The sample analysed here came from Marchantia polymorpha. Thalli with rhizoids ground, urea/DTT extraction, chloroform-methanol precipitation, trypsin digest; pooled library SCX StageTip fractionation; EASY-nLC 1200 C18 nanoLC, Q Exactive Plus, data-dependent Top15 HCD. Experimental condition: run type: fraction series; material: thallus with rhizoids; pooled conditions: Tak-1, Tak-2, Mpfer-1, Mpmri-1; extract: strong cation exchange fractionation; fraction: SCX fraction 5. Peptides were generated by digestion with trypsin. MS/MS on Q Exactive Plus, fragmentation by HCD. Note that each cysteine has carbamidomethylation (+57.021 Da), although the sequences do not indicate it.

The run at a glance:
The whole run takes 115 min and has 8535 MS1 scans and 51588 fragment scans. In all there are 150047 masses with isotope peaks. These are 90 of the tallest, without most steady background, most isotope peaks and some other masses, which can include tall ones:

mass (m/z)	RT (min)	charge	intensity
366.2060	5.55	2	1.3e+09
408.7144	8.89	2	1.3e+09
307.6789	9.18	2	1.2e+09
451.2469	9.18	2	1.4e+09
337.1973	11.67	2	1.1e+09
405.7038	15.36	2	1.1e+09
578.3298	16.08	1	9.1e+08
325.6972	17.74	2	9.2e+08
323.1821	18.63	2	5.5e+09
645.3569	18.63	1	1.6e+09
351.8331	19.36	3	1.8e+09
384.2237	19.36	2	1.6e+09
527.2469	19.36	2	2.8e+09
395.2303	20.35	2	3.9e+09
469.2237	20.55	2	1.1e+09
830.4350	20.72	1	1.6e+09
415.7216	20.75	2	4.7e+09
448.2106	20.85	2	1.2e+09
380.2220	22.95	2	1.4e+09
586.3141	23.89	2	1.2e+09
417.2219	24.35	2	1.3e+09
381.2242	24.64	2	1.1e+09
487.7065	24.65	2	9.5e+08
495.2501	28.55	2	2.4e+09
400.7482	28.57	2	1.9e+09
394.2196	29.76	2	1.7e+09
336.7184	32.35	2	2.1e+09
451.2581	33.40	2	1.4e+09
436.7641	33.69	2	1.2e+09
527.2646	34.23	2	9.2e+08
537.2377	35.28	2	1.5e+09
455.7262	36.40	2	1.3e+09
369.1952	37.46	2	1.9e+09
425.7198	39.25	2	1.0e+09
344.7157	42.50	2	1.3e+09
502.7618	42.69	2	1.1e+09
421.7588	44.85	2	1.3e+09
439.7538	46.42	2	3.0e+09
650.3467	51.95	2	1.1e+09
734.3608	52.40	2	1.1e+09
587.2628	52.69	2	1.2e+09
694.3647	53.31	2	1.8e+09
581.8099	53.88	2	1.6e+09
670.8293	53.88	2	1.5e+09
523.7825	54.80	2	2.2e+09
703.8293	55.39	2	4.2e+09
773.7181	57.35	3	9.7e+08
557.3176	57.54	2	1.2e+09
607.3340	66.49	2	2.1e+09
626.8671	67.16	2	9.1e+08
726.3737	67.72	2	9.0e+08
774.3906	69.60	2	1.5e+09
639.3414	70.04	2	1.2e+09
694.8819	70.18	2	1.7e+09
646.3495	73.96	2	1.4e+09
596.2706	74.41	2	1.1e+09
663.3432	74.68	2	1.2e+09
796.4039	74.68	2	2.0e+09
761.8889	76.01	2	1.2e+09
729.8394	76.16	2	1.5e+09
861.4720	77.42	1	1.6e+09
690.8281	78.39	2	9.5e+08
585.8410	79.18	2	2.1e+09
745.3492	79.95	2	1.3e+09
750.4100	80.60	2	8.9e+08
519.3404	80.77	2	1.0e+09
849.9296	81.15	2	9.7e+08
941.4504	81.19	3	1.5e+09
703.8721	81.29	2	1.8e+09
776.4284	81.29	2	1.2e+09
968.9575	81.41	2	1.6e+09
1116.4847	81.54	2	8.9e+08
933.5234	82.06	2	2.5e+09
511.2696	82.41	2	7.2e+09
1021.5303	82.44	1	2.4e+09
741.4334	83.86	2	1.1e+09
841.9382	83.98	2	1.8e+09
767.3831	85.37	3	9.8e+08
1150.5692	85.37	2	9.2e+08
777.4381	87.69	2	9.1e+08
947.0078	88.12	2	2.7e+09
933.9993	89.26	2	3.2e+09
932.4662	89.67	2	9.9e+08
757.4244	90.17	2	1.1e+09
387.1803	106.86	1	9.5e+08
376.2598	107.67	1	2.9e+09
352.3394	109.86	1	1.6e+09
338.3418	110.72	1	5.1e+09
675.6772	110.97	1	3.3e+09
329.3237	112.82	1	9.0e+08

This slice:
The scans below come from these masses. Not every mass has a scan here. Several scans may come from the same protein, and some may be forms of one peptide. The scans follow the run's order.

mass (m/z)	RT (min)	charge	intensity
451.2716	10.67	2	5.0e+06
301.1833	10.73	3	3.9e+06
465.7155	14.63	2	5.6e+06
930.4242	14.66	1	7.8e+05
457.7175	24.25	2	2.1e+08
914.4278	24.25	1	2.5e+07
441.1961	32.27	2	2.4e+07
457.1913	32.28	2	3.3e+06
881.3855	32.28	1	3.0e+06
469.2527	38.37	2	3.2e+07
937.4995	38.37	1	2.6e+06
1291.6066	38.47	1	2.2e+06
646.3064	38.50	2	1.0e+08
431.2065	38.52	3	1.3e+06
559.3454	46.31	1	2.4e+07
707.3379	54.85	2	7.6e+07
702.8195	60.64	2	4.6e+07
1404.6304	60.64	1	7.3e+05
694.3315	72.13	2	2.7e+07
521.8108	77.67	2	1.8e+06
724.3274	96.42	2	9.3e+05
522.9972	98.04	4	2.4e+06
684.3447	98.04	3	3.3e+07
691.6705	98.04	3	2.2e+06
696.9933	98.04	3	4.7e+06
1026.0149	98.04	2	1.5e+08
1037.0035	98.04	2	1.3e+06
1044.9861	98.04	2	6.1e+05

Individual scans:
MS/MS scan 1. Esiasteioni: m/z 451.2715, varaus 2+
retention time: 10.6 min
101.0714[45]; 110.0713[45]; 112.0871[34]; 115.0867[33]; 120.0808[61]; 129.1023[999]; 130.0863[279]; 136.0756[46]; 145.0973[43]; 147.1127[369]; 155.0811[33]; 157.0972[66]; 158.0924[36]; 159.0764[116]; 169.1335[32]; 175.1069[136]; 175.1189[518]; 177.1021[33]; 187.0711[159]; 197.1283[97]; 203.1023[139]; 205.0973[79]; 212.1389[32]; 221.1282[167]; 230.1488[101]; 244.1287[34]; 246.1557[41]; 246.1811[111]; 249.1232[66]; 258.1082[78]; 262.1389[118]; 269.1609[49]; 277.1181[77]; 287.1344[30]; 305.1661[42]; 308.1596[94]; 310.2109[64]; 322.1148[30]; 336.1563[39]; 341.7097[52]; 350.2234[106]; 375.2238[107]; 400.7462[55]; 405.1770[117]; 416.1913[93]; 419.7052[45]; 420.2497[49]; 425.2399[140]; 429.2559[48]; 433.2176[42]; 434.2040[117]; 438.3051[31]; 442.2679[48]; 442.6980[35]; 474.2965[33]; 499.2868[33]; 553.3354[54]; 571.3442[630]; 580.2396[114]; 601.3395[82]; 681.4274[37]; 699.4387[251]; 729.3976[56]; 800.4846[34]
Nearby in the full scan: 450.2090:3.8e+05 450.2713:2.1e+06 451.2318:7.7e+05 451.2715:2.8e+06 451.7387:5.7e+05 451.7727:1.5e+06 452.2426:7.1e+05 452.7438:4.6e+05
Leading candidate: TTKPVLDK
P(correct): 0.99
Protein: phosphoglycerate mutase (2,3-diphosphoglycerate-independent) (AXG93_2528s1830, A0A176WRA1)
Fragment matches:
129.1023,y1-H2O
571.3442,y5
147.1127,y1
130.0863,y1-NH3
699.4387,y6
425.2399,int(PVLD)
203.1023,b2
175.1069,a2
262.1389,y2
375.2238,y3
350.2234,y6(2+)
310.2109,int(PVL)
400.7462,y7(2+)
553.3354,y5-H2O
341.7097,y6-NH3(2+)
442.2679,parent-H2O(2+)
681.4274,y6-H2O
800.4846,y7
244.1287,y2-H2O
474.2965,y4
438.3051,int(KPVL)

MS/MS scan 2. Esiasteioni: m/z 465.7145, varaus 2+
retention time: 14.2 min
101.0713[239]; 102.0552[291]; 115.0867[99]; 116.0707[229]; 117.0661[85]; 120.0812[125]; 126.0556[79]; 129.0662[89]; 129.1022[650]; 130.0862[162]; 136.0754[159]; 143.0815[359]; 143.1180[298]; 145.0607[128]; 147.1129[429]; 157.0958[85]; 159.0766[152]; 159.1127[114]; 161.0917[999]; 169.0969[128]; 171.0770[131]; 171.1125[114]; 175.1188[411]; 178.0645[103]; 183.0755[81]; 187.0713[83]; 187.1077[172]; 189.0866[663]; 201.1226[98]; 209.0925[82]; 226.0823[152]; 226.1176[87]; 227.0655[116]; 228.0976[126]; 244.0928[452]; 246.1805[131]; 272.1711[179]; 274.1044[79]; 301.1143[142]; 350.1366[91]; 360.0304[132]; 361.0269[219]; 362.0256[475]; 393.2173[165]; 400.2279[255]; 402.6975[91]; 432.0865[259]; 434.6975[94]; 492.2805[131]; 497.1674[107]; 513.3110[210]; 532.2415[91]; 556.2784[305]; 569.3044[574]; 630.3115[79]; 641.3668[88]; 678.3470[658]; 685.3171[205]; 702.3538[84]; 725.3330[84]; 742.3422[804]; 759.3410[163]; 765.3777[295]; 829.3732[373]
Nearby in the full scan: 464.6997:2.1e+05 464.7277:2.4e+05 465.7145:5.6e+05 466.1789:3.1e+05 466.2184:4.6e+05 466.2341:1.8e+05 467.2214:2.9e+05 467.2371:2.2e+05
Leading candidate: TSGEYM[Oxidation]VK
P(correct): 0.99
Protein: phosphoglycerate mutase (2,3-diphosphoglycerate-independent) (AXG93_2528s1830, A0A176WRA1)
Fragment matches:
161.0917,a2
742.3422,y6
189.0866,b2
678.3470,y6-CH4SO
129.1022,y1-H2O
147.1129,y1
829.3732,y7
556.2784,y4
765.3777,y7-CH4SO
102.0552,imm(E)
685.3171,y5
393.2173,y3
130.0862,y1-NH3
136.0754,imm(Y)
492.2805,y4-CH4SO
171.0770,b2-H2O
246.1805,y2
228.0976,b3-H2O
497.1674,int(GEYM[Oxidation])
350.1366,int(GEY)
274.1044,int(SGE)

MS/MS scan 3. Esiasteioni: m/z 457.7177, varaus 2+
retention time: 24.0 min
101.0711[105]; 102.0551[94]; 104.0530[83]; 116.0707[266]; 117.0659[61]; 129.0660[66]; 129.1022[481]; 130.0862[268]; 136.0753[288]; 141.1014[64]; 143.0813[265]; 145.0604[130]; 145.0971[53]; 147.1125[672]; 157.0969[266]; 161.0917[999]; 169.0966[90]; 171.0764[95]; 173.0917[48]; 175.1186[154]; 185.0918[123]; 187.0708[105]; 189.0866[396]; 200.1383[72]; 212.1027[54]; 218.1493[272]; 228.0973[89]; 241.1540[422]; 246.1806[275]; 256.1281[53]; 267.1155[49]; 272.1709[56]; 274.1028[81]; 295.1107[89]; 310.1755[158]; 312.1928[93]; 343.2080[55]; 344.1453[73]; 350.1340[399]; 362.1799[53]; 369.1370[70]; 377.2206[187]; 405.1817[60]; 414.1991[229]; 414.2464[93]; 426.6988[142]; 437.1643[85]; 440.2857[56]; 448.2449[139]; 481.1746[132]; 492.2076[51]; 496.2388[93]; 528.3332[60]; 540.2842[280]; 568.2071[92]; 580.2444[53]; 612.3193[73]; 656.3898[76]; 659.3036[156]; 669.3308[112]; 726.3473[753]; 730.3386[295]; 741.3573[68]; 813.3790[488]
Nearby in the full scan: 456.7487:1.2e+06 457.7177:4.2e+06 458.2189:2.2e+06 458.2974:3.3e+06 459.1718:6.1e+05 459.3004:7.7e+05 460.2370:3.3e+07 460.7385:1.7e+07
Relative to scan 2, this peptide measures about 15.99 Da lighter. The peaks in common include scan 2's b2, y1 and y2. Shifted by that mass: scan 2's y3 to 377.2206, y4 to 540.2842, y5 to 669.3308, y6 to 726.3473, y7 to 813.3790.
Leading candidate: TSGEYMVK
P(correct): 0.99
Protein: phosphoglycerate mutase (2,3-diphosphoglycerate-independent) (AXG93_2528s1830, A0A176WRA1)
Fragment matches:
161.0917,a2
726.3473,y6
147.1125,y1
813.3790,y7
129.1022,y1-H2O
350.1340,int(GEY)
189.0866,b2
136.0753,imm(Y)
540.2842,y4
246.1806,y2
130.0862,y1-NH3
377.2206,y3
481.1746,int(GEYM)
145.0604,int(SG)
669.3308,y5
187.0708,int(GE)
171.0764,b2-H2O
102.0551,imm(E)
228.0973,b3-H2O
295.1107,int(YM)
437.1643,int(SGEY)
104.0530,imm(M)
274.1028,int(SGE)
117.0659,int(SG-CO)
267.1155,int(YM-CO)

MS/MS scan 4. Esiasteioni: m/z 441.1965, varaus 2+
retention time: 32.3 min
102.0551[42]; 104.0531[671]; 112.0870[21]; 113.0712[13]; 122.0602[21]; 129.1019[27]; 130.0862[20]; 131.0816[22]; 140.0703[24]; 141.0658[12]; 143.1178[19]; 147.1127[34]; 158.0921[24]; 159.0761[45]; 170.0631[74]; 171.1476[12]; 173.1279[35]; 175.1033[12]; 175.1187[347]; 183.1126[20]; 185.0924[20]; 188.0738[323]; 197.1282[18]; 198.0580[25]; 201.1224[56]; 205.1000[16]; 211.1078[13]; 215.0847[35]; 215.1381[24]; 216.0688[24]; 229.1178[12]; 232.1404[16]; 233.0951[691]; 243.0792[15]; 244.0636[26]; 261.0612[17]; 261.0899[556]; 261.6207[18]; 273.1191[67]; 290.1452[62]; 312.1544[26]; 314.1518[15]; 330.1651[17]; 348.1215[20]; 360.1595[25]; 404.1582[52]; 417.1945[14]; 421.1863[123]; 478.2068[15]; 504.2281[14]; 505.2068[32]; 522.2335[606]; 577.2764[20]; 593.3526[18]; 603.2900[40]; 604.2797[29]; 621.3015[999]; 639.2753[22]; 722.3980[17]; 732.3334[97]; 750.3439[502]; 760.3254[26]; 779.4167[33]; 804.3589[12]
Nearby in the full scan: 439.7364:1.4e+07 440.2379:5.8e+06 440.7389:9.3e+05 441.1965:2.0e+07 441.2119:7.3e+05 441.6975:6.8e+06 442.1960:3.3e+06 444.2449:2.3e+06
Leading candidate: MEVTMDR
P(correct): 0.99
Protein: phosphoglycerate mutase (2,3-diphosphoglycerate-independent) (AXG93_2528s1830, A0A176WRA1)
Fragment matches:
621.3015,y5
233.0951,a2
104.0531,imm(M)
522.2335,y4
261.0899,b2
750.3439,y6
175.1187,y1
421.1863,y3
732.3334,y6-H2O
273.1191,y2-NH3
290.1452,y2
201.1224,int(VT)
404.1582,y3-NH3
102.0551,imm(E)
603.2900,y5-H2O
173.1279,int(VT-CO)
505.2068,y4-NH3
604.2797,y5-NH3
312.1544,int(EVT-H2O)
360.1595,b3
158.0921,y1-NH3
112.0870,imm(R-NH3)
183.1126,int(VT-H2O)
348.1215,int(TMD)
261.6207,y4(2+)
330.1651,int(EVT)
243.0792,b2-H2O
504.2281,y4-H2O
211.1078,int(EV-H2O)
229.1178,int(EV)

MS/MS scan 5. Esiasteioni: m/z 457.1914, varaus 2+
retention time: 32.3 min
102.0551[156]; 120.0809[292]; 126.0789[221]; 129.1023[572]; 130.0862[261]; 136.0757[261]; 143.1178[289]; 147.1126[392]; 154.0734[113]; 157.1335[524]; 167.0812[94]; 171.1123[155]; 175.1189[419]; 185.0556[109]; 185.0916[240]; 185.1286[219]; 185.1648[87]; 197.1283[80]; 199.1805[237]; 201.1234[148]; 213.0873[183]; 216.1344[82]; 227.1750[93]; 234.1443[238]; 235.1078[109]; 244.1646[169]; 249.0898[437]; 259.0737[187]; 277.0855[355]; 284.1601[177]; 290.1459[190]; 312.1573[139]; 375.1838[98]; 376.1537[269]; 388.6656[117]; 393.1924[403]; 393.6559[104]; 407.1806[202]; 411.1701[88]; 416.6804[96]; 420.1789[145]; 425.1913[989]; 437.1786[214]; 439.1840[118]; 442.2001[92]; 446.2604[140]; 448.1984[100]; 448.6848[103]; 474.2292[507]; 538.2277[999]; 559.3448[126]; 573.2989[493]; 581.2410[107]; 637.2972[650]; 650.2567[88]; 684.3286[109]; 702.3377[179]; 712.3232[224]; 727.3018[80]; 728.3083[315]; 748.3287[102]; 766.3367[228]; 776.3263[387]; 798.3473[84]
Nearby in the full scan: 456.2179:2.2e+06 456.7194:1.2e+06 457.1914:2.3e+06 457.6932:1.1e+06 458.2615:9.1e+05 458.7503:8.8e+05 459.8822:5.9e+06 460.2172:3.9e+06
Leading candidate: M[Oxidation]EVTM[Oxidation]DR
P(correct): 0.99
Protein: phosphoglycerate mutase (2,3-diphosphoglycerate-independent) (AXG93_2528s1830, A0A176WRA1)
Fragment matches:
538.2277,y4
425.1913,parent-CH4SO(2+)
637.2972,y5
474.2292,y4-CH4SO
573.2989,y5-CH4SO
249.0898,a2
175.1189,y1
277.0855,b2
376.1537,b3
766.3367,y6
437.1786,y3
290.1459,y2
259.0737,b2-H2O
213.0873,b2-CH4SO
702.3377,y6-CH4SO
102.0551,imm(E)
312.1573,b3-CH4SO
748.3287,y6-H2O

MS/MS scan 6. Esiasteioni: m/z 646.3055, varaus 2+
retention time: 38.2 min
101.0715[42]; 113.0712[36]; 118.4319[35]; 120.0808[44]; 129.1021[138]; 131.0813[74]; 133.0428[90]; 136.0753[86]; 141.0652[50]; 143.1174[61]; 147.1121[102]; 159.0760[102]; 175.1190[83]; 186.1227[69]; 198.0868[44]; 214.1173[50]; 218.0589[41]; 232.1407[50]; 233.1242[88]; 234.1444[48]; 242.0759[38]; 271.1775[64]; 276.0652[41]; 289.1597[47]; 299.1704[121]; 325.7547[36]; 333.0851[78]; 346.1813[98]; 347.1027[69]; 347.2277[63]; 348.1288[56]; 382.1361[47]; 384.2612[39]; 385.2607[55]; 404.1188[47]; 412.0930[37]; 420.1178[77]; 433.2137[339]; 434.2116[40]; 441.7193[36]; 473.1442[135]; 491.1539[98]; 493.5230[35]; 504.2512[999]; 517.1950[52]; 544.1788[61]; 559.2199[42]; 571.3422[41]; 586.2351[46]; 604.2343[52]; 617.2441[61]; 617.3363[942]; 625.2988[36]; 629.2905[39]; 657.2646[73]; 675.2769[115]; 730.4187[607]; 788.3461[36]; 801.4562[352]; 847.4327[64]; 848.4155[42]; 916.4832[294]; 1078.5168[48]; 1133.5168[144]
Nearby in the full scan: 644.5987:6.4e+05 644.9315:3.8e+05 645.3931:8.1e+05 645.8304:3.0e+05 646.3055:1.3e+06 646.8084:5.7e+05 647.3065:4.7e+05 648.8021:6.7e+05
Leading candidate: ASGCDALIASGGGR
P(correct): 0.99
Protein: phosphoglycerate mutase (2,3-diphosphoglycerate-independent) (AXG93_2528s1830, A0A176WRA1)
Fragment matches:
504.2512,y6
617.3363,y7
730.4187,y8
801.4562,y9
433.2137,y5
916.4832,y10
473.1442,b5-H2O
675.2769,b7
159.0760,b2
346.1813,y4
491.1539,b5
133.0428,imm(C(cam))
175.1190,y1
333.0851,int(GCD)
420.1178,int(SGCD)
131.0813,a2
657.2646,b7-H2O
347.1027,int(CDA)
544.1788,b6-H2O
141.0652,b2-H2O
232.1407,y2
289.1597,y3
198.0868,b3-H2O
218.0589,int(GC)
276.0652,int(CD)

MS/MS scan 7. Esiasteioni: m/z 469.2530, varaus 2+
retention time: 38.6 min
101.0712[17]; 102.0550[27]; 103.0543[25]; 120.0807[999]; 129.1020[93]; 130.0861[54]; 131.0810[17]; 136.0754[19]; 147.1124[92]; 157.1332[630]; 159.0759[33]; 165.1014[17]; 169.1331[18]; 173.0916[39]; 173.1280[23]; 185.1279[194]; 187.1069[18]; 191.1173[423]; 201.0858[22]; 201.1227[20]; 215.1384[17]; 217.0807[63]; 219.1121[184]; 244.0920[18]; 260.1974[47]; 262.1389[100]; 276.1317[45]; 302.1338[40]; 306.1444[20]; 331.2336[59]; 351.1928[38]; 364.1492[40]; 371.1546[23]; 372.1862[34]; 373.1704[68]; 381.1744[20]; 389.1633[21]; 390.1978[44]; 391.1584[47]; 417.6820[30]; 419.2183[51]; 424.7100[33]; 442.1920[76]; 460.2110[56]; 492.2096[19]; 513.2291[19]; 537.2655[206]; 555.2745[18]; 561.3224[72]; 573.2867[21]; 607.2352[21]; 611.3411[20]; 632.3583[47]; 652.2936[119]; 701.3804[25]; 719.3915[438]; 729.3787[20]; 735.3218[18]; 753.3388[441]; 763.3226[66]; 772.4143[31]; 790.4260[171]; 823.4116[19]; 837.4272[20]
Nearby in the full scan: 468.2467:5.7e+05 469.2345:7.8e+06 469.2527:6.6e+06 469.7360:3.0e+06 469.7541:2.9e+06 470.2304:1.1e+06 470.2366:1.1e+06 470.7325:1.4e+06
Leading candidate: FASATEALK
P(correct): 0.99
Protein: phosphoglycerate mutase (2,3-diphosphoglycerate-independent) (AXG93_2528s1830, A0A176WRA1)
Fragment matches:
120.0807,imm(F)
719.3915,y7
191.1173,a2
219.1121,b2
790.4260,y8
129.1020,y1-H2O
147.1124,y1
561.3224,y5
373.1704,int(ATEA)
331.2336,y3
130.0861,y1-NH3
260.1974,y2
632.3583,y6
302.1338,int(ATE)
173.0916,int(AT)
351.1928,y7-H2O(2+)
159.0759,int(AS)
772.4143,y8-H2O
102.0550,imm(E)
701.3804,y7-H2O
201.0858,int(EA)
389.1633,int(SATE)
306.1444,b3
131.0810,int(AS-CO)
Apparently also in the isolation window: ALTDFQDK, charge 2, m/z 469.23; its peaks: b2 185.1279, y2 262.1389, y3 390.1978, y4 537.2655, y5 652.2936, y6 753.3388

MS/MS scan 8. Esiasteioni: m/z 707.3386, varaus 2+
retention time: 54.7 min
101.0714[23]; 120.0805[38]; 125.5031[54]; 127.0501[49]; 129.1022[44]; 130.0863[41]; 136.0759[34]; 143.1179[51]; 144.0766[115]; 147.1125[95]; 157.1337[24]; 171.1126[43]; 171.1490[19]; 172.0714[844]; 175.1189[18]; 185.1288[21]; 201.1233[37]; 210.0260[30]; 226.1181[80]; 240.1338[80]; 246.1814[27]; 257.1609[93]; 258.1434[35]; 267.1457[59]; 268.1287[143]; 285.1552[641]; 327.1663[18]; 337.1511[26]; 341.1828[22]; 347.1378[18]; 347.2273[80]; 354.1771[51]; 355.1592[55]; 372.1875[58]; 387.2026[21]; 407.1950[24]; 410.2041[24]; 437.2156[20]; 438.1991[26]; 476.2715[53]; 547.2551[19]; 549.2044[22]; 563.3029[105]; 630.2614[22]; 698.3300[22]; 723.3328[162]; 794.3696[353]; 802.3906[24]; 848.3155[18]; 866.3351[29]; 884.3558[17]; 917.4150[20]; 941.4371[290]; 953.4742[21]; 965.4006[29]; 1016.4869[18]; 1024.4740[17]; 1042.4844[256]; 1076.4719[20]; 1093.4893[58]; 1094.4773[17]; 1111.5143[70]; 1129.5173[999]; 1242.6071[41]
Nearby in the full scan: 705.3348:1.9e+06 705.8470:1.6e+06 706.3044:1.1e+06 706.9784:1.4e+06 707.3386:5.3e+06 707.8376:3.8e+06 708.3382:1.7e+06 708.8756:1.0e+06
Leading candidate: NGISTFACSETVK
P(correct): 0.99
Protein: phosphoglycerate mutase (2,3-diphosphoglycerate-independent) (AXG93_2528s1830, A0A176WRA1)
Fragment matches:
1129.5173,y10
172.0714,b2
285.1552,b3
794.3696,y7
941.4371,y8
1042.4844,y9
723.3328,y6
268.1287,b3-NH3
144.0766,a2
563.3029,y5
147.1125,y1
257.1609,a3
240.1338,int(GIS-H2O)
347.2273,y3
1111.5143,y10-H2O
267.1457,b3-H2O
372.1875,b4
355.1592,b4-NH3
476.2715,y4
354.1771,b4-H2O
143.1179,int(GI-CO)
129.1022,y1-H2O
171.1126,int(GI)
130.0863,y1-NH3
1242.6071,y11
120.0805,imm(F)
201.1233,int(IS)
258.1434,int(GIS)
246.1814,y2
407.1950,int(STFA)
698.3300,parent-H2O(2+)
1024.4740,y9-H2O

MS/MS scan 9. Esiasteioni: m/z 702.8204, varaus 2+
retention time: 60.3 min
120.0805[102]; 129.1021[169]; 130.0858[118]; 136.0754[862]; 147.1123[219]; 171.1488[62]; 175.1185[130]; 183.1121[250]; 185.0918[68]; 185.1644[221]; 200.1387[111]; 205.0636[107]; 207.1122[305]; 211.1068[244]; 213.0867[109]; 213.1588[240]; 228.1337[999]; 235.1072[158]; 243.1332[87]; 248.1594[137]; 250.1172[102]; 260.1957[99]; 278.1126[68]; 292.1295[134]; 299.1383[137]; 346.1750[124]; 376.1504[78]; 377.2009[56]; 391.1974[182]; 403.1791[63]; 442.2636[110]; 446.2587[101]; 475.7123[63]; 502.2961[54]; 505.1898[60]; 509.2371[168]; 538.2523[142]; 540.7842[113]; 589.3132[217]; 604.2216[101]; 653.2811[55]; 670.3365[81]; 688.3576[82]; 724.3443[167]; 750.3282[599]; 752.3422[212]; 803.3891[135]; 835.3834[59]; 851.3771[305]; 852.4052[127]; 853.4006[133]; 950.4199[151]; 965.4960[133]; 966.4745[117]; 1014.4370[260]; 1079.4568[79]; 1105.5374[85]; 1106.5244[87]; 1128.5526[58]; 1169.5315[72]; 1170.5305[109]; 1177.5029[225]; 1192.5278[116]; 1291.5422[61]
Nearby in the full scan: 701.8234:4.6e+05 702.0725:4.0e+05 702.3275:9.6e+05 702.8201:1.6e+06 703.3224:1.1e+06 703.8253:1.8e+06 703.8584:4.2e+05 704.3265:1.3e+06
Leading candidate: YAGM[Oxidation]LQ[Deamidated]YDGELK
P(correct): 0.90
Protein: phosphoglycerate mutase (2,3-diphosphoglycerate-independent) (AXG93_2528s1830, A0A176WRA1)
Fragment matches:
136.0754,imm(Y)
207.1122,a2
147.1123,y1
129.1021,y1-H2O
724.3443,y6
235.1072,b2
292.1295,b3
130.0858,y1-NH3
966.4745,y8
1170.5305,y10
446.2587,y4
260.1957,y2
835.3834,y7-H2O

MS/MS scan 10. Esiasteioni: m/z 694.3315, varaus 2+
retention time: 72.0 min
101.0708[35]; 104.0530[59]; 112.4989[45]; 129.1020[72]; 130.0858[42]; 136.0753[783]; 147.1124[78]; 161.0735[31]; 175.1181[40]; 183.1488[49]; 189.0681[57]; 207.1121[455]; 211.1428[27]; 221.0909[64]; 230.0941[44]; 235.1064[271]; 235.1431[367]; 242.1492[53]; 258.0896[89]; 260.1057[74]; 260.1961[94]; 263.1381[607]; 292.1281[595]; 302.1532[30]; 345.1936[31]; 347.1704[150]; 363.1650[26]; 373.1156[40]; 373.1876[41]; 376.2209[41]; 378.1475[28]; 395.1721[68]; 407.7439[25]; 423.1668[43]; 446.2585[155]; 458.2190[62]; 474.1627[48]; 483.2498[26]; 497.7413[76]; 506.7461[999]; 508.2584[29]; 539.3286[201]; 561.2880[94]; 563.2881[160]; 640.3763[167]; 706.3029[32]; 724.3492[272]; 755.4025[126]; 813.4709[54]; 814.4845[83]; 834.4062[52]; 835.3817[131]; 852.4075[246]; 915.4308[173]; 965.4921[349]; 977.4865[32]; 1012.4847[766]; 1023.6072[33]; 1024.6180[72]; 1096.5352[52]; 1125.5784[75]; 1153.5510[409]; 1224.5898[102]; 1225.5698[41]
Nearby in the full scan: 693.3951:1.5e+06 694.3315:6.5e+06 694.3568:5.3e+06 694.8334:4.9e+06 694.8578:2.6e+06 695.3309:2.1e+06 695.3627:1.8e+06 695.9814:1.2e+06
Compared with scan 9, this peptide measures about 16.98 Da lighter. Shared peaks include that scan's b2, b3, y1, y2, y4 and y6. Shifted by that mass: that scan's y10 to 1153.5510.
Leading candidate: YAGMLQYDGELK
P(correct): 0.99
Protein: phosphoglycerate mutase (2,3-diphosphoglycerate-independent) (AXG93_2528s1830, A0A176WRA1)
Fragment matches:
136.0753,imm(Y)
292.1281,b3
207.1121,a2
1153.5510,y10
965.4921,y8
724.3492,y6
235.1064,b2
852.4075,y7
446.2585,y4
835.3817,y7-NH3
1224.5898,y11
260.1961,y2
561.2880,y5
147.1124,y1
260.1057,int(AGM)
129.1020,y1-H2O
395.1721,a4
104.0530,imm(M)
189.0681,int(GM)
242.1492,int(LQ)
1096.5352,y9
423.1668,b4
130.0858,y1-NH3
373.1876,int(MLQ)
101.0708,imm(Q)
161.0735,int(GM-CO)
302.1532,int(GML)
483.2498,y8(2+)
Apparently also in the isolation window: VYLPCDTPPGLR, charge 2, m/z 694.36; its peaks: y1 175.1181, b2 263.1381, b3 376.2209, y5 539.3286, y6 640.3763, y7 755.4025, y8 915.4308, y9 1012.4847

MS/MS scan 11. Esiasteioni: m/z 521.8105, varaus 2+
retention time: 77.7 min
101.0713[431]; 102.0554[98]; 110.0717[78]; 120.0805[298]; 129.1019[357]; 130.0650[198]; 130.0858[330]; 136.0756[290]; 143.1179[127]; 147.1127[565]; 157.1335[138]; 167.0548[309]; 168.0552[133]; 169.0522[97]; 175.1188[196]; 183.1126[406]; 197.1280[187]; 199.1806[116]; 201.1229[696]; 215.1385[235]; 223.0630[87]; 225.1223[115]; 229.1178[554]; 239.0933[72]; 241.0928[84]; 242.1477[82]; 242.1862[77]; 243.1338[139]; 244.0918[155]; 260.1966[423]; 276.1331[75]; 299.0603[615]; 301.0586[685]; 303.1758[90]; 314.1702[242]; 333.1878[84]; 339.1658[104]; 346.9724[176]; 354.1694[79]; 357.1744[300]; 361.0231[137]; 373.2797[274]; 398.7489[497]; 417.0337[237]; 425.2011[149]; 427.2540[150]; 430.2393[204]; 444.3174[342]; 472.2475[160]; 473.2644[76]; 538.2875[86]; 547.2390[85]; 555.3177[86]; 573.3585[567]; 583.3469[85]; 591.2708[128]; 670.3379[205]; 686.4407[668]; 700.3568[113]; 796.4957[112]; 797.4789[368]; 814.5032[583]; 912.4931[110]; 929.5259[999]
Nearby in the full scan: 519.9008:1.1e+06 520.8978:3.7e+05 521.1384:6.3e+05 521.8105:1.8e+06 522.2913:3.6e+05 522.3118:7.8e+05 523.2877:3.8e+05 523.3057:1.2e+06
Leading candidate: LDQLQ[Deamidated]ALIK
P(correct): 0.99
Protein: phosphoglycerate mutase (2,3-diphosphoglycerate-independent) (AXG93_2528s1830, A0A176WRA1)
Fragment matches:
929.5259,y8
201.1229,a2
686.4407,y6
814.5032,y7
573.3585,y5
147.1127,y1
229.1178,b2
101.0713,imm(Q)
260.1966,y2
797.4789,y7-NH3
129.1019,y1-H2O
444.3174,y4
130.0858,y1-NH3
357.1744,b3
373.2797,y3
314.1702,int(LQ[Deamidated]A)
215.1385,int(LQ[Deamidated]-CO)
670.3379,b6
244.0918,int(DQ)
427.2540,int(LQ[Deamidated]AL)
243.1338,int(LQ[Deamidated])
912.4931,y8-NH3
339.1658,b3-H2O
242.1477,int(QL)
242.1862,y2-H2O

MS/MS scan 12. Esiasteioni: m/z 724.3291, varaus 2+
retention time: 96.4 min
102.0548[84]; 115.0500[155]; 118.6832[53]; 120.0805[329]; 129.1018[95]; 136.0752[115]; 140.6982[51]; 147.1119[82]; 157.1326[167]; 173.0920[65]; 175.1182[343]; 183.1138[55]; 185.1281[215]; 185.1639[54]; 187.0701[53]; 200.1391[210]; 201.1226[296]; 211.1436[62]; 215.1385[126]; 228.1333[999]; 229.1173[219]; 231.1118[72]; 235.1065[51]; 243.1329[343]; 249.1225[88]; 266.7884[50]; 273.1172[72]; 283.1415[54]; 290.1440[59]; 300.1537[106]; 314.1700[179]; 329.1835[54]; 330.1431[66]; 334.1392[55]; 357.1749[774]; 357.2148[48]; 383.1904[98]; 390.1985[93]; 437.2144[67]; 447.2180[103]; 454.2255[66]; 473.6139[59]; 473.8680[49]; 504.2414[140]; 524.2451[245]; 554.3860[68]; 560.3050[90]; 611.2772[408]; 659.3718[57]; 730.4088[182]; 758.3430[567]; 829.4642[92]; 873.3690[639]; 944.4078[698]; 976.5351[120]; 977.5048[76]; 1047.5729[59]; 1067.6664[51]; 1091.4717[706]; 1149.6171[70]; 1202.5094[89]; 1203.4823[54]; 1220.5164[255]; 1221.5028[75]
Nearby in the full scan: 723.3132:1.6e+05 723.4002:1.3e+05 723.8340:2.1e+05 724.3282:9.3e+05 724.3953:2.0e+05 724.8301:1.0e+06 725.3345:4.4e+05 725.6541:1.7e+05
Leading candidate: [Carbamyl]-ALEFADFSSFDR
P(correct): 0.90
Protein: phosphoglycerate mutase (2,3-diphosphoglycerate-independent) (AXG93_2528s1830, A0A176WRA1)
Fragment matches:
228.1333,b2
357.1749,b3
1091.4717,y9
944.4078,y8
873.3690,y7
758.3430,y6
611.2772,y5
243.1329,int(LE)
175.1182,y1
120.0805,imm(F)
1220.5164,y10
524.2451,y4
200.1391,a2
115.0500,b1
504.2414,b4
215.1385,int(LE-CO)
390.1985,int(LEF)
1202.5094,y10-H2O
102.0548,imm(E)
273.1172,y2-NH3
437.2144,y3
290.1440,y2
334.1392,int(FAD)
329.1835,a3
1203.4823,y10-NH3
187.0701,int(AD)
235.1065,int(FS)

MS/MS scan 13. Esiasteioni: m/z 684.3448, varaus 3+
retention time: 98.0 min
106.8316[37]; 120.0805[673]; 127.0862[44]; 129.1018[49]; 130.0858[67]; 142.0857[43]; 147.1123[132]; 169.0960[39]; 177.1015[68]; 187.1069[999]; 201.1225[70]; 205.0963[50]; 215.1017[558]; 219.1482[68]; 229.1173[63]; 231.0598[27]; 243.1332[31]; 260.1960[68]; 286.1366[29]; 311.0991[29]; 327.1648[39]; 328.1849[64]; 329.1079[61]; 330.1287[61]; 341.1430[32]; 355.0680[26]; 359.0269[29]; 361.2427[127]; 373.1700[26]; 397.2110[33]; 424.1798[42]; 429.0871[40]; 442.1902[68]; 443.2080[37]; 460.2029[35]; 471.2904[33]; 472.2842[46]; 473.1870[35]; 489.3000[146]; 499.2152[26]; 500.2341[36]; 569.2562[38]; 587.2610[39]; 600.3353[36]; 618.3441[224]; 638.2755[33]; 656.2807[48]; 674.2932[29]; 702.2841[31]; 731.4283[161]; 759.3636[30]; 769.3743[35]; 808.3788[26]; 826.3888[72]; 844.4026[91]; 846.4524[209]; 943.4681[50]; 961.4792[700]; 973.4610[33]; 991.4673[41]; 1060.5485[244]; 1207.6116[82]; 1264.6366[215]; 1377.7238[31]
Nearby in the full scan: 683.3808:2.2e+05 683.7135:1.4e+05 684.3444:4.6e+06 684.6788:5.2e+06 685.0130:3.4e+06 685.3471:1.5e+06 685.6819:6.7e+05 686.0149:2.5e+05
Leading candidate: DVLDGSSLGFVDDLEQTLK
P(correct): 0.99
Protein: phosphoglycerate mutase (2,3-diphosphoglycerate-independent) (AXG93_2528s1830, A0A176WRA1)
Fragment matches:
187.1069,a2
961.4792,y8
120.0805,imm(F)
215.1017,b2
1060.5485,y9
618.3441,y5
1264.6366,y11
846.4524,y7
731.4283,y6
489.3000,y4
147.1123,y1
361.2427,y3
844.4026,b9
1207.6116,y10
826.3888,b9-H2O
201.1225,int(SL)
260.1960,y2
177.1015,int(GF-CO)
130.0858,y1-NH3
328.1849,b3
229.1173,int(LD)
330.1287,int(VDD)
205.0963,int(GF)
943.4681,y8-H2O
129.1018,y1-H2O
656.2807,b7-H2O
991.4673,b10
587.2610,b6
569.2562,b6-H2O
443.2080,b4
600.3353,y5-H2O
500.2341,b5
769.3743,b8-H2O
473.1870,int(DDLE)
973.4610,b10-H2O
471.2904,y4-H2O
1377.7238,y12
243.1332,int(LE)
286.1366,int(LDG)
674.2932,b7
231.0598,int(DD)
373.1700,int(LDGS)

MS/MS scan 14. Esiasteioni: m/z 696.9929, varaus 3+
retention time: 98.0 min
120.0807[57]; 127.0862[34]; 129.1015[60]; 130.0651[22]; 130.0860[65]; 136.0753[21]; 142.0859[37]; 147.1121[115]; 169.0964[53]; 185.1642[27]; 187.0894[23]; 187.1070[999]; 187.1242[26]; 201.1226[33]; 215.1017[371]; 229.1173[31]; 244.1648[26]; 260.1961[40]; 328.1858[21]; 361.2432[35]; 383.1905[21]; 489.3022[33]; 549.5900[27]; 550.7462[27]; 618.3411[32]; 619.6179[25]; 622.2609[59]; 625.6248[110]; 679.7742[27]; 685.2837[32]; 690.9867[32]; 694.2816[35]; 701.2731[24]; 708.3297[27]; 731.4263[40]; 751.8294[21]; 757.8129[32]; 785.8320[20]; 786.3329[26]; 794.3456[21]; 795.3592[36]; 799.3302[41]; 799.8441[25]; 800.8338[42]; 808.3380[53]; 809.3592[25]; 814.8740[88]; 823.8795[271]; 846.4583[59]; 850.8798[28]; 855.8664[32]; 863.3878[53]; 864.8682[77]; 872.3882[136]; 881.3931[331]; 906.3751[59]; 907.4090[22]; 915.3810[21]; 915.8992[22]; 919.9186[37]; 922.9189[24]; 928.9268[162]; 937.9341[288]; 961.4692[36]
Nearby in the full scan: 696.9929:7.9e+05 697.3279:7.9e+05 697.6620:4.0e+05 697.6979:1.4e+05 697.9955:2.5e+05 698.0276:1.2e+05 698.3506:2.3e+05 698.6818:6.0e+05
Relative to scan 13, the neutral mass is about 37.94 Da heavier. Recurring here: that scan's b3, y1, y2, y3, y4, y5, y6 and y7.
Leading candidate: DVLDGSSLGFVDDLEQTLK and a calcium ion in place of two protons (+37.947 Da), position not fixed by the fragments
P(correct): 0.90
Protein: phosphoglycerate mutase (2,3-diphosphoglycerate-independent) (AXG93_2528s1830, A0A176WRA1)
Fragment matches:
187.1070,a2
215.1017,b2
881.3931,y16(2+)
937.9341,y17(2+)
823.8795,y15(2+)
928.9268,y17-H2O(2+)
872.3882,y16-H2O(2+)
147.1121,y1
625.6248,y17(3+)
814.8740,y15-H2O(2+)
130.0860,y1-NH3
129.1015,y1-H2O
846.4583,y7
120.0807,imm(F)
260.1961,y2
731.4263,y6
361.2432,y3
201.1226,int(SL)
489.3022,y4
618.3411,y5
690.9867,parent-H2O(3+)
229.1173,int(LD)
328.1858,b3

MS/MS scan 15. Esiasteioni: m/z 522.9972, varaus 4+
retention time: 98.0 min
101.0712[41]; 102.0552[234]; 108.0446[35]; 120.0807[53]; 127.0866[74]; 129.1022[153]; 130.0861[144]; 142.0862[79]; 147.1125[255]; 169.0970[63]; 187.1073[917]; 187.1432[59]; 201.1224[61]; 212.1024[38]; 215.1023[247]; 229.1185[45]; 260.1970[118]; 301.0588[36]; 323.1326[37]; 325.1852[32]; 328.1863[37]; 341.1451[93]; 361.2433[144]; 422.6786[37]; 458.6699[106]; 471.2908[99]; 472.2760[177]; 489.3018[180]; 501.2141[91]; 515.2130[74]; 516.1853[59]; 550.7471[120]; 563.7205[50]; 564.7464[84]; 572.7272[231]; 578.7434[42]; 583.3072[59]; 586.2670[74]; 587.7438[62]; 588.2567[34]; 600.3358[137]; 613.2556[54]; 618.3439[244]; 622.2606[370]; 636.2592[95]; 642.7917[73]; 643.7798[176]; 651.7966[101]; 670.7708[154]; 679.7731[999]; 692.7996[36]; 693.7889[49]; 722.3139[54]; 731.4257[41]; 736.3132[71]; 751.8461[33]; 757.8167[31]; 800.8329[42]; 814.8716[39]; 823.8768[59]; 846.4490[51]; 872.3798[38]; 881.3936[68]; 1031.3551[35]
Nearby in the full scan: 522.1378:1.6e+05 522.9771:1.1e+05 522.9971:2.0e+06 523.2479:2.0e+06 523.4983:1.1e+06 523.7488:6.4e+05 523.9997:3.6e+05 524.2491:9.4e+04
Same neutral mass as scan 14, in a different charge state and at about the same time. Shared peaks include that scan's y2, y3, y4, y5, y6, y7, y15(2+) and y16(2+).
Leading candidate: DVLDGSSLGFVDDLEQTLK with a calcium ion in place of two protons (+37.947 Da); the site is not settled
P(correct): 0.90
Protein: phosphoglycerate mutase (2,3-diphosphoglycerate-independent) (AXG93_2528s1830, A0A176WRA1)
Fragment matches:
187.1073,a2
147.1125,y1
215.1023,b2
618.3439,y5
102.0552,imm(E)
489.3018,y4
472.2760,y4-NH3
129.1022,y1-H2O
130.0861,y1-NH3
361.2433,y3
600.3358,y5-H2O
260.1970,y2
651.7966,y11(2+)
471.2908,y4-H2O
642.7917,y11-H2O(2+)
881.3936,y16(2+)
201.1224,int(SL)
823.8768,y15(2+)
120.0807,imm(F)
846.4490,y7
229.1185,int(LD)
101.0712,imm(Q)
731.4257,y6
814.8716,y15-H2O(2+)
328.1863,b3

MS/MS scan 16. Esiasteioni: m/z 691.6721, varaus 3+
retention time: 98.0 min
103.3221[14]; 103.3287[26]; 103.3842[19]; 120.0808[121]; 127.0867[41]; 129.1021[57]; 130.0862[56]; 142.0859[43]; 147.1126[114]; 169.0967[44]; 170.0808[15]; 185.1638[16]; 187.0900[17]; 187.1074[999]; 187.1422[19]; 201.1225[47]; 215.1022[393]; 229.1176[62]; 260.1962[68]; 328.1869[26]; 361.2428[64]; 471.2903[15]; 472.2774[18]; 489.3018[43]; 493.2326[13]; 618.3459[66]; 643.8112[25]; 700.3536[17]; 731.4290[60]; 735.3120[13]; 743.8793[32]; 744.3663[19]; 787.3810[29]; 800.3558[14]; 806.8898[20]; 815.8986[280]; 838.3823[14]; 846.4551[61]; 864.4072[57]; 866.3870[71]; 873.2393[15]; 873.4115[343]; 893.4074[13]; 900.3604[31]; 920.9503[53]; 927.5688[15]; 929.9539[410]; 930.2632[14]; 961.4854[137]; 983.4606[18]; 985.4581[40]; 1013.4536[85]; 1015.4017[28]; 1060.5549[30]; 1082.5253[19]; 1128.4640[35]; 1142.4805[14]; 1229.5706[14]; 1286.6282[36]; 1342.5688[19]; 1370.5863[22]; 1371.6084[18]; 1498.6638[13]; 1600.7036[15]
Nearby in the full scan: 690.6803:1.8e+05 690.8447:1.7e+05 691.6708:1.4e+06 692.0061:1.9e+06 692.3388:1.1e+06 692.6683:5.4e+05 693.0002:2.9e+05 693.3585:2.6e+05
Leading candidate: no peptide assigned

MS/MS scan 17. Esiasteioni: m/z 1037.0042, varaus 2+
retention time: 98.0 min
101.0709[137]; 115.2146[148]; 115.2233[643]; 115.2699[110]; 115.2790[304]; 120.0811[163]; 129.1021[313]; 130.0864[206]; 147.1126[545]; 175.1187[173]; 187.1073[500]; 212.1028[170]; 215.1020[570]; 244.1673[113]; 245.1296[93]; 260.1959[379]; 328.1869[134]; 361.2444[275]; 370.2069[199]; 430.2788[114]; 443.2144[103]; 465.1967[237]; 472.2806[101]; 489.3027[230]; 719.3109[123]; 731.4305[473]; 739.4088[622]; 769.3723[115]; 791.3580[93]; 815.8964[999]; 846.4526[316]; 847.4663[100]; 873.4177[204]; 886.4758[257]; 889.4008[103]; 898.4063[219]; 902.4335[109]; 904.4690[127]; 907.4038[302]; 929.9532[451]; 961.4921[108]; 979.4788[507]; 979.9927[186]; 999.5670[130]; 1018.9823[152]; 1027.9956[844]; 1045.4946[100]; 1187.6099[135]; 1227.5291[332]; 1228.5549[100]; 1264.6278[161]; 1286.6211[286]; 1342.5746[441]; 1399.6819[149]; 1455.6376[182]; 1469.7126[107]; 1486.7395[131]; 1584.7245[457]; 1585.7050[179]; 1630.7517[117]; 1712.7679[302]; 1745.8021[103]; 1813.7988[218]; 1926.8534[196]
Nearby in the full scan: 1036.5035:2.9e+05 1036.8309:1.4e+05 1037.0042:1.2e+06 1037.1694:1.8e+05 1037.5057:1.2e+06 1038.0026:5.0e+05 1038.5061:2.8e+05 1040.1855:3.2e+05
Relative to scan 13, this peptide measures about 21.98 Da heavier. Shared peaks include that scan's b3, b4, y1, y2, y3, y4, y6 and y7. Shifted by that mass: scan 13's y11 to 1286.6211, y12 to 1399.6819.
Leading candidate: DVLDGSSLGFVDDLEQTLK plus a sodium ion in place of a proton (+21.982 Da), site not determined
P(correct): 0.90
Protein: phosphoglycerate mutase (2,3-diphosphoglycerate-independent) (AXG93_2528s1830, A0A176WRA1)
Fragment matches:
815.8964,y15(2+)
1027.9956,parent-H2O(2+)
215.1020,b2
147.1126,y1
979.4788,y18(2+)
187.1073,a2
731.4305,y6
1584.7245,b15
929.9532,y17(2+)
1342.5746,b13
260.1959,y2
1227.5291,b12
846.4526,y7
129.1021,y1-H2O
1712.7679,b16
1286.6211,y11
361.2444,y3
465.1967,int(VD[Cation:Na]DL)
489.3027,y4
1813.7988,b17
130.0864,y1-NH3
873.4177,y16(2+)
1455.6376,b14
120.0811,imm(F)
1399.6819,y12
101.0709,imm(Q)
328.1869,b3
1486.7395,y13
769.3723,b8-H2O
1469.7126,y13-NH3
1745.8021,y16
443.2144,b4
472.2806,y4-NH3

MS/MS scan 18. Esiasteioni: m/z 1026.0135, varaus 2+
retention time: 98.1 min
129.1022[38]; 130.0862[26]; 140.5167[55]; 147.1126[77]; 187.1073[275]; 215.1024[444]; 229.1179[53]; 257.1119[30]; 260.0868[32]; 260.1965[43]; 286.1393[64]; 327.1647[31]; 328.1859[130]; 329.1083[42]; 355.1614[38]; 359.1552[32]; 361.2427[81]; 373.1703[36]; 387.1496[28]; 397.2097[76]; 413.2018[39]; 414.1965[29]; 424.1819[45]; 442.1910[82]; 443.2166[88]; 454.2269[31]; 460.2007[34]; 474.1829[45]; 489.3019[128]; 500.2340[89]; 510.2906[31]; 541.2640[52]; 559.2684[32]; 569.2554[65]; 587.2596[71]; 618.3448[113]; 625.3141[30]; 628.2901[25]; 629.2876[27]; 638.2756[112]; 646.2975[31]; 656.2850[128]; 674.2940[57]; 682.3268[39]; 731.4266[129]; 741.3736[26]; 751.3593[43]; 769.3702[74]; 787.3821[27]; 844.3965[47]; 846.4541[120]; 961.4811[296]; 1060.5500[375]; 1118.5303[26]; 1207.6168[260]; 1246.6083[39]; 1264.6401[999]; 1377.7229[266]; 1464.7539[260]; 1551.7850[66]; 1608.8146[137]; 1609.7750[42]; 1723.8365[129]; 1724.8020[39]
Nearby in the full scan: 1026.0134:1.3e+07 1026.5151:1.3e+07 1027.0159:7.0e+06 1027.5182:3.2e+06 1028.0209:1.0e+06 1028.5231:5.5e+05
Same neutral mass as scan 13, at another charge and at about the same time. Shared peaks include scan 13's y5, y6, y7, y8, y9, y10, y11 and y12.
Leading candidate: DVLDGSSLGFVDDLEQTLK
P(correct): 0.99
Protein: phosphoglycerate mutase (2,3-diphosphoglycerate-independent) (AXG93_2528s1830, A0A176WRA1)
Fragment matches:
1264.6401,y11
215.1024,b2
1060.5500,y9
961.4811,y8
187.1073,a2
1377.7229,y12
1207.6168,y10
1464.7539,y13
1608.8146,y15
328.1859,b3
1723.8365,y16
731.4266,y6
489.3019,y4
656.2850,b7-H2O
846.4541,y7
618.3448,y5
500.2340,b5
443.2166,b4
361.2427,y3
147.1126,y1
769.3702,b8-H2O
587.2596,b6
1551.7850,y14
569.2554,b6-H2O
286.1393,int(LDG)
674.2940,b7
229.1179,int(LD)
844.3965,b9
260.1965,y2
129.1022,y1-H2O
373.1703,int(LDGS)
359.1552,int(EQT)
260.0868,int(DGS)
559.2684,a6
787.3821,b8
130.0862,y1-NH3

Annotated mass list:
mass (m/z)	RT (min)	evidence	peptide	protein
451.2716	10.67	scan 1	TTKPVLDK	phosphoglycerate mutase (2,3-diphosphoglycerate-independent) (A0A176WRA1)
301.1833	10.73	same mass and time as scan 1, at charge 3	TTKPVLDK	phosphoglycerate mutase (2,3-diphosphoglycerate-independent) (A0A176WRA1)
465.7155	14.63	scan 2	TSGEYM[Oxidation]VK	phosphoglycerate mutase (2,3-diphosphoglycerate-independent) (A0A176WRA1)
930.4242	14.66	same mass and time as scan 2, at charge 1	TSGEYM[Oxidation]VK	phosphoglycerate mutase (2,3-diphosphoglycerate-independent) (A0A176WRA1)
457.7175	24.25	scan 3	TSGEYMVK	phosphoglycerate mutase (2,3-diphosphoglycerate-independent) (A0A176WRA1)
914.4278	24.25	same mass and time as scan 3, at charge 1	TSGEYMVK	phosphoglycerate mutase (2,3-diphosphoglycerate-independent) (A0A176WRA1)
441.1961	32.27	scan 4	MEVTMDR	phosphoglycerate mutase (2,3-diphosphoglycerate-independent) (A0A176WRA1)
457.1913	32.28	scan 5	M[Oxidation]EVTM[Oxidation]DR	phosphoglycerate mutase (2,3-diphosphoglycerate-independent) (A0A176WRA1)
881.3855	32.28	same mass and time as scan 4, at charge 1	MEVTMDR	phosphoglycerate mutase (2,3-diphosphoglycerate-independent) (A0A176WRA1)
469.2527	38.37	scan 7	FASATEALK	phosphoglycerate mutase (2,3-diphosphoglycerate-independent) (A0A176WRA1)
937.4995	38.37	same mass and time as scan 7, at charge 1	FASATEALK	phosphoglycerate mutase (2,3-diphosphoglycerate-independent) (A0A176WRA1)
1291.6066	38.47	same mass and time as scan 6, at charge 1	ASGCDALIASGGGR	phosphoglycerate mutase (2,3-diphosphoglycerate-independent) (A0A176WRA1)
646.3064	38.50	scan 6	ASGCDALIASGGGR	phosphoglycerate mutase (2,3-diphosphoglycerate-independent) (A0A176WRA1)
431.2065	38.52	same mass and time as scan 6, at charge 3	ASGCDALIASGGGR	phosphoglycerate mutase (2,3-diphosphoglycerate-independent) (A0A176WRA1)
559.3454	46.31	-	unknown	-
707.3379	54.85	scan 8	NGISTFACSETVK	phosphoglycerate mutase (2,3-diphosphoglycerate-independent) (A0A176WRA1)
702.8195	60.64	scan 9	YAGM[Oxidation]LQ[Deamidated]YDGELK	phosphoglycerate mutase (2,3-diphosphoglycerate-independent) (A0A176WRA1)
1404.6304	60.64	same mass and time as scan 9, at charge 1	YAGM[Oxidation]LQ[Deamidated]YDGELK	phosphoglycerate mutase (2,3-diphosphoglycerate-independent) (A0A176WRA1)
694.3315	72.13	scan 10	YAGMLQYDGELK	phosphoglycerate mutase (2,3-diphosphoglycerate-independent) (A0A176WRA1)
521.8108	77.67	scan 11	LDQLQ[Deamidated]ALIK	phosphoglycerate mutase (2,3-diphosphoglycerate-independent) (A0A176WRA1)
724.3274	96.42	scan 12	[Carbamyl]-ALEFADFSSFDR	phosphoglycerate mutase (2,3-diphosphoglycerate-independent) (A0A176WRA1)
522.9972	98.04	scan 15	DVLDGSSLGFVDDLEQTLK with a calcium ion in place of two protons (+37.947 Da); the site is not settled	phosphoglycerate mutase (2,3-diphosphoglycerate-independent) (A0A176WRA1)
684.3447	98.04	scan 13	DVLDGSSLGFVDDLEQTLK	phosphoglycerate mutase (2,3-diphosphoglycerate-independent) (A0A176WRA1)
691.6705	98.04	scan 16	unknown	-
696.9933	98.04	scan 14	DVLDGSSLGFVDDLEQTLK + a calcium ion in place of two protons (+37.947 Da) (site open)	phosphoglycerate mutase (2,3-diphosphoglycerate-independent) (A0A176WRA1)
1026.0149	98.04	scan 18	DVLDGSSLGFVDDLEQTLK	phosphoglycerate mutase (2,3-diphosphoglycerate-independent) (A0A176WRA1)
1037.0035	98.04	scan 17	DVLDGSSLGFVDDLEQTLK, carrying a sodium ion in place of a proton (+21.982 Da) at an undetermined site	phosphoglycerate mutase (2,3-diphosphoglycerate-independent) (A0A176WRA1)
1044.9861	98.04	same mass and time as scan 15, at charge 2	DVLDGSSLGFVDDLEQTLK with a calcium ion in place of two protons (+37.947 Da) (unlocalised)	phosphoglycerate mutase (2,3-diphosphoglycerate-independent) (A0A176WRA1)

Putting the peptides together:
- Scans 1, 2, 3, 4, 5, 6, 7, 8, 9, 10, 11, 12, 13, 14, 15, 17 and 18: 10 peptides of phosphoglycerate mutase (2,3-diphosphoglycerate-independent) (AXG93_2528s1830, A0A176WRA1). These scans cover residues 139-147, 167-185, 189-209, 233-241, 293-304, 312-323, 338-358 and 482-489 of its 567 residues.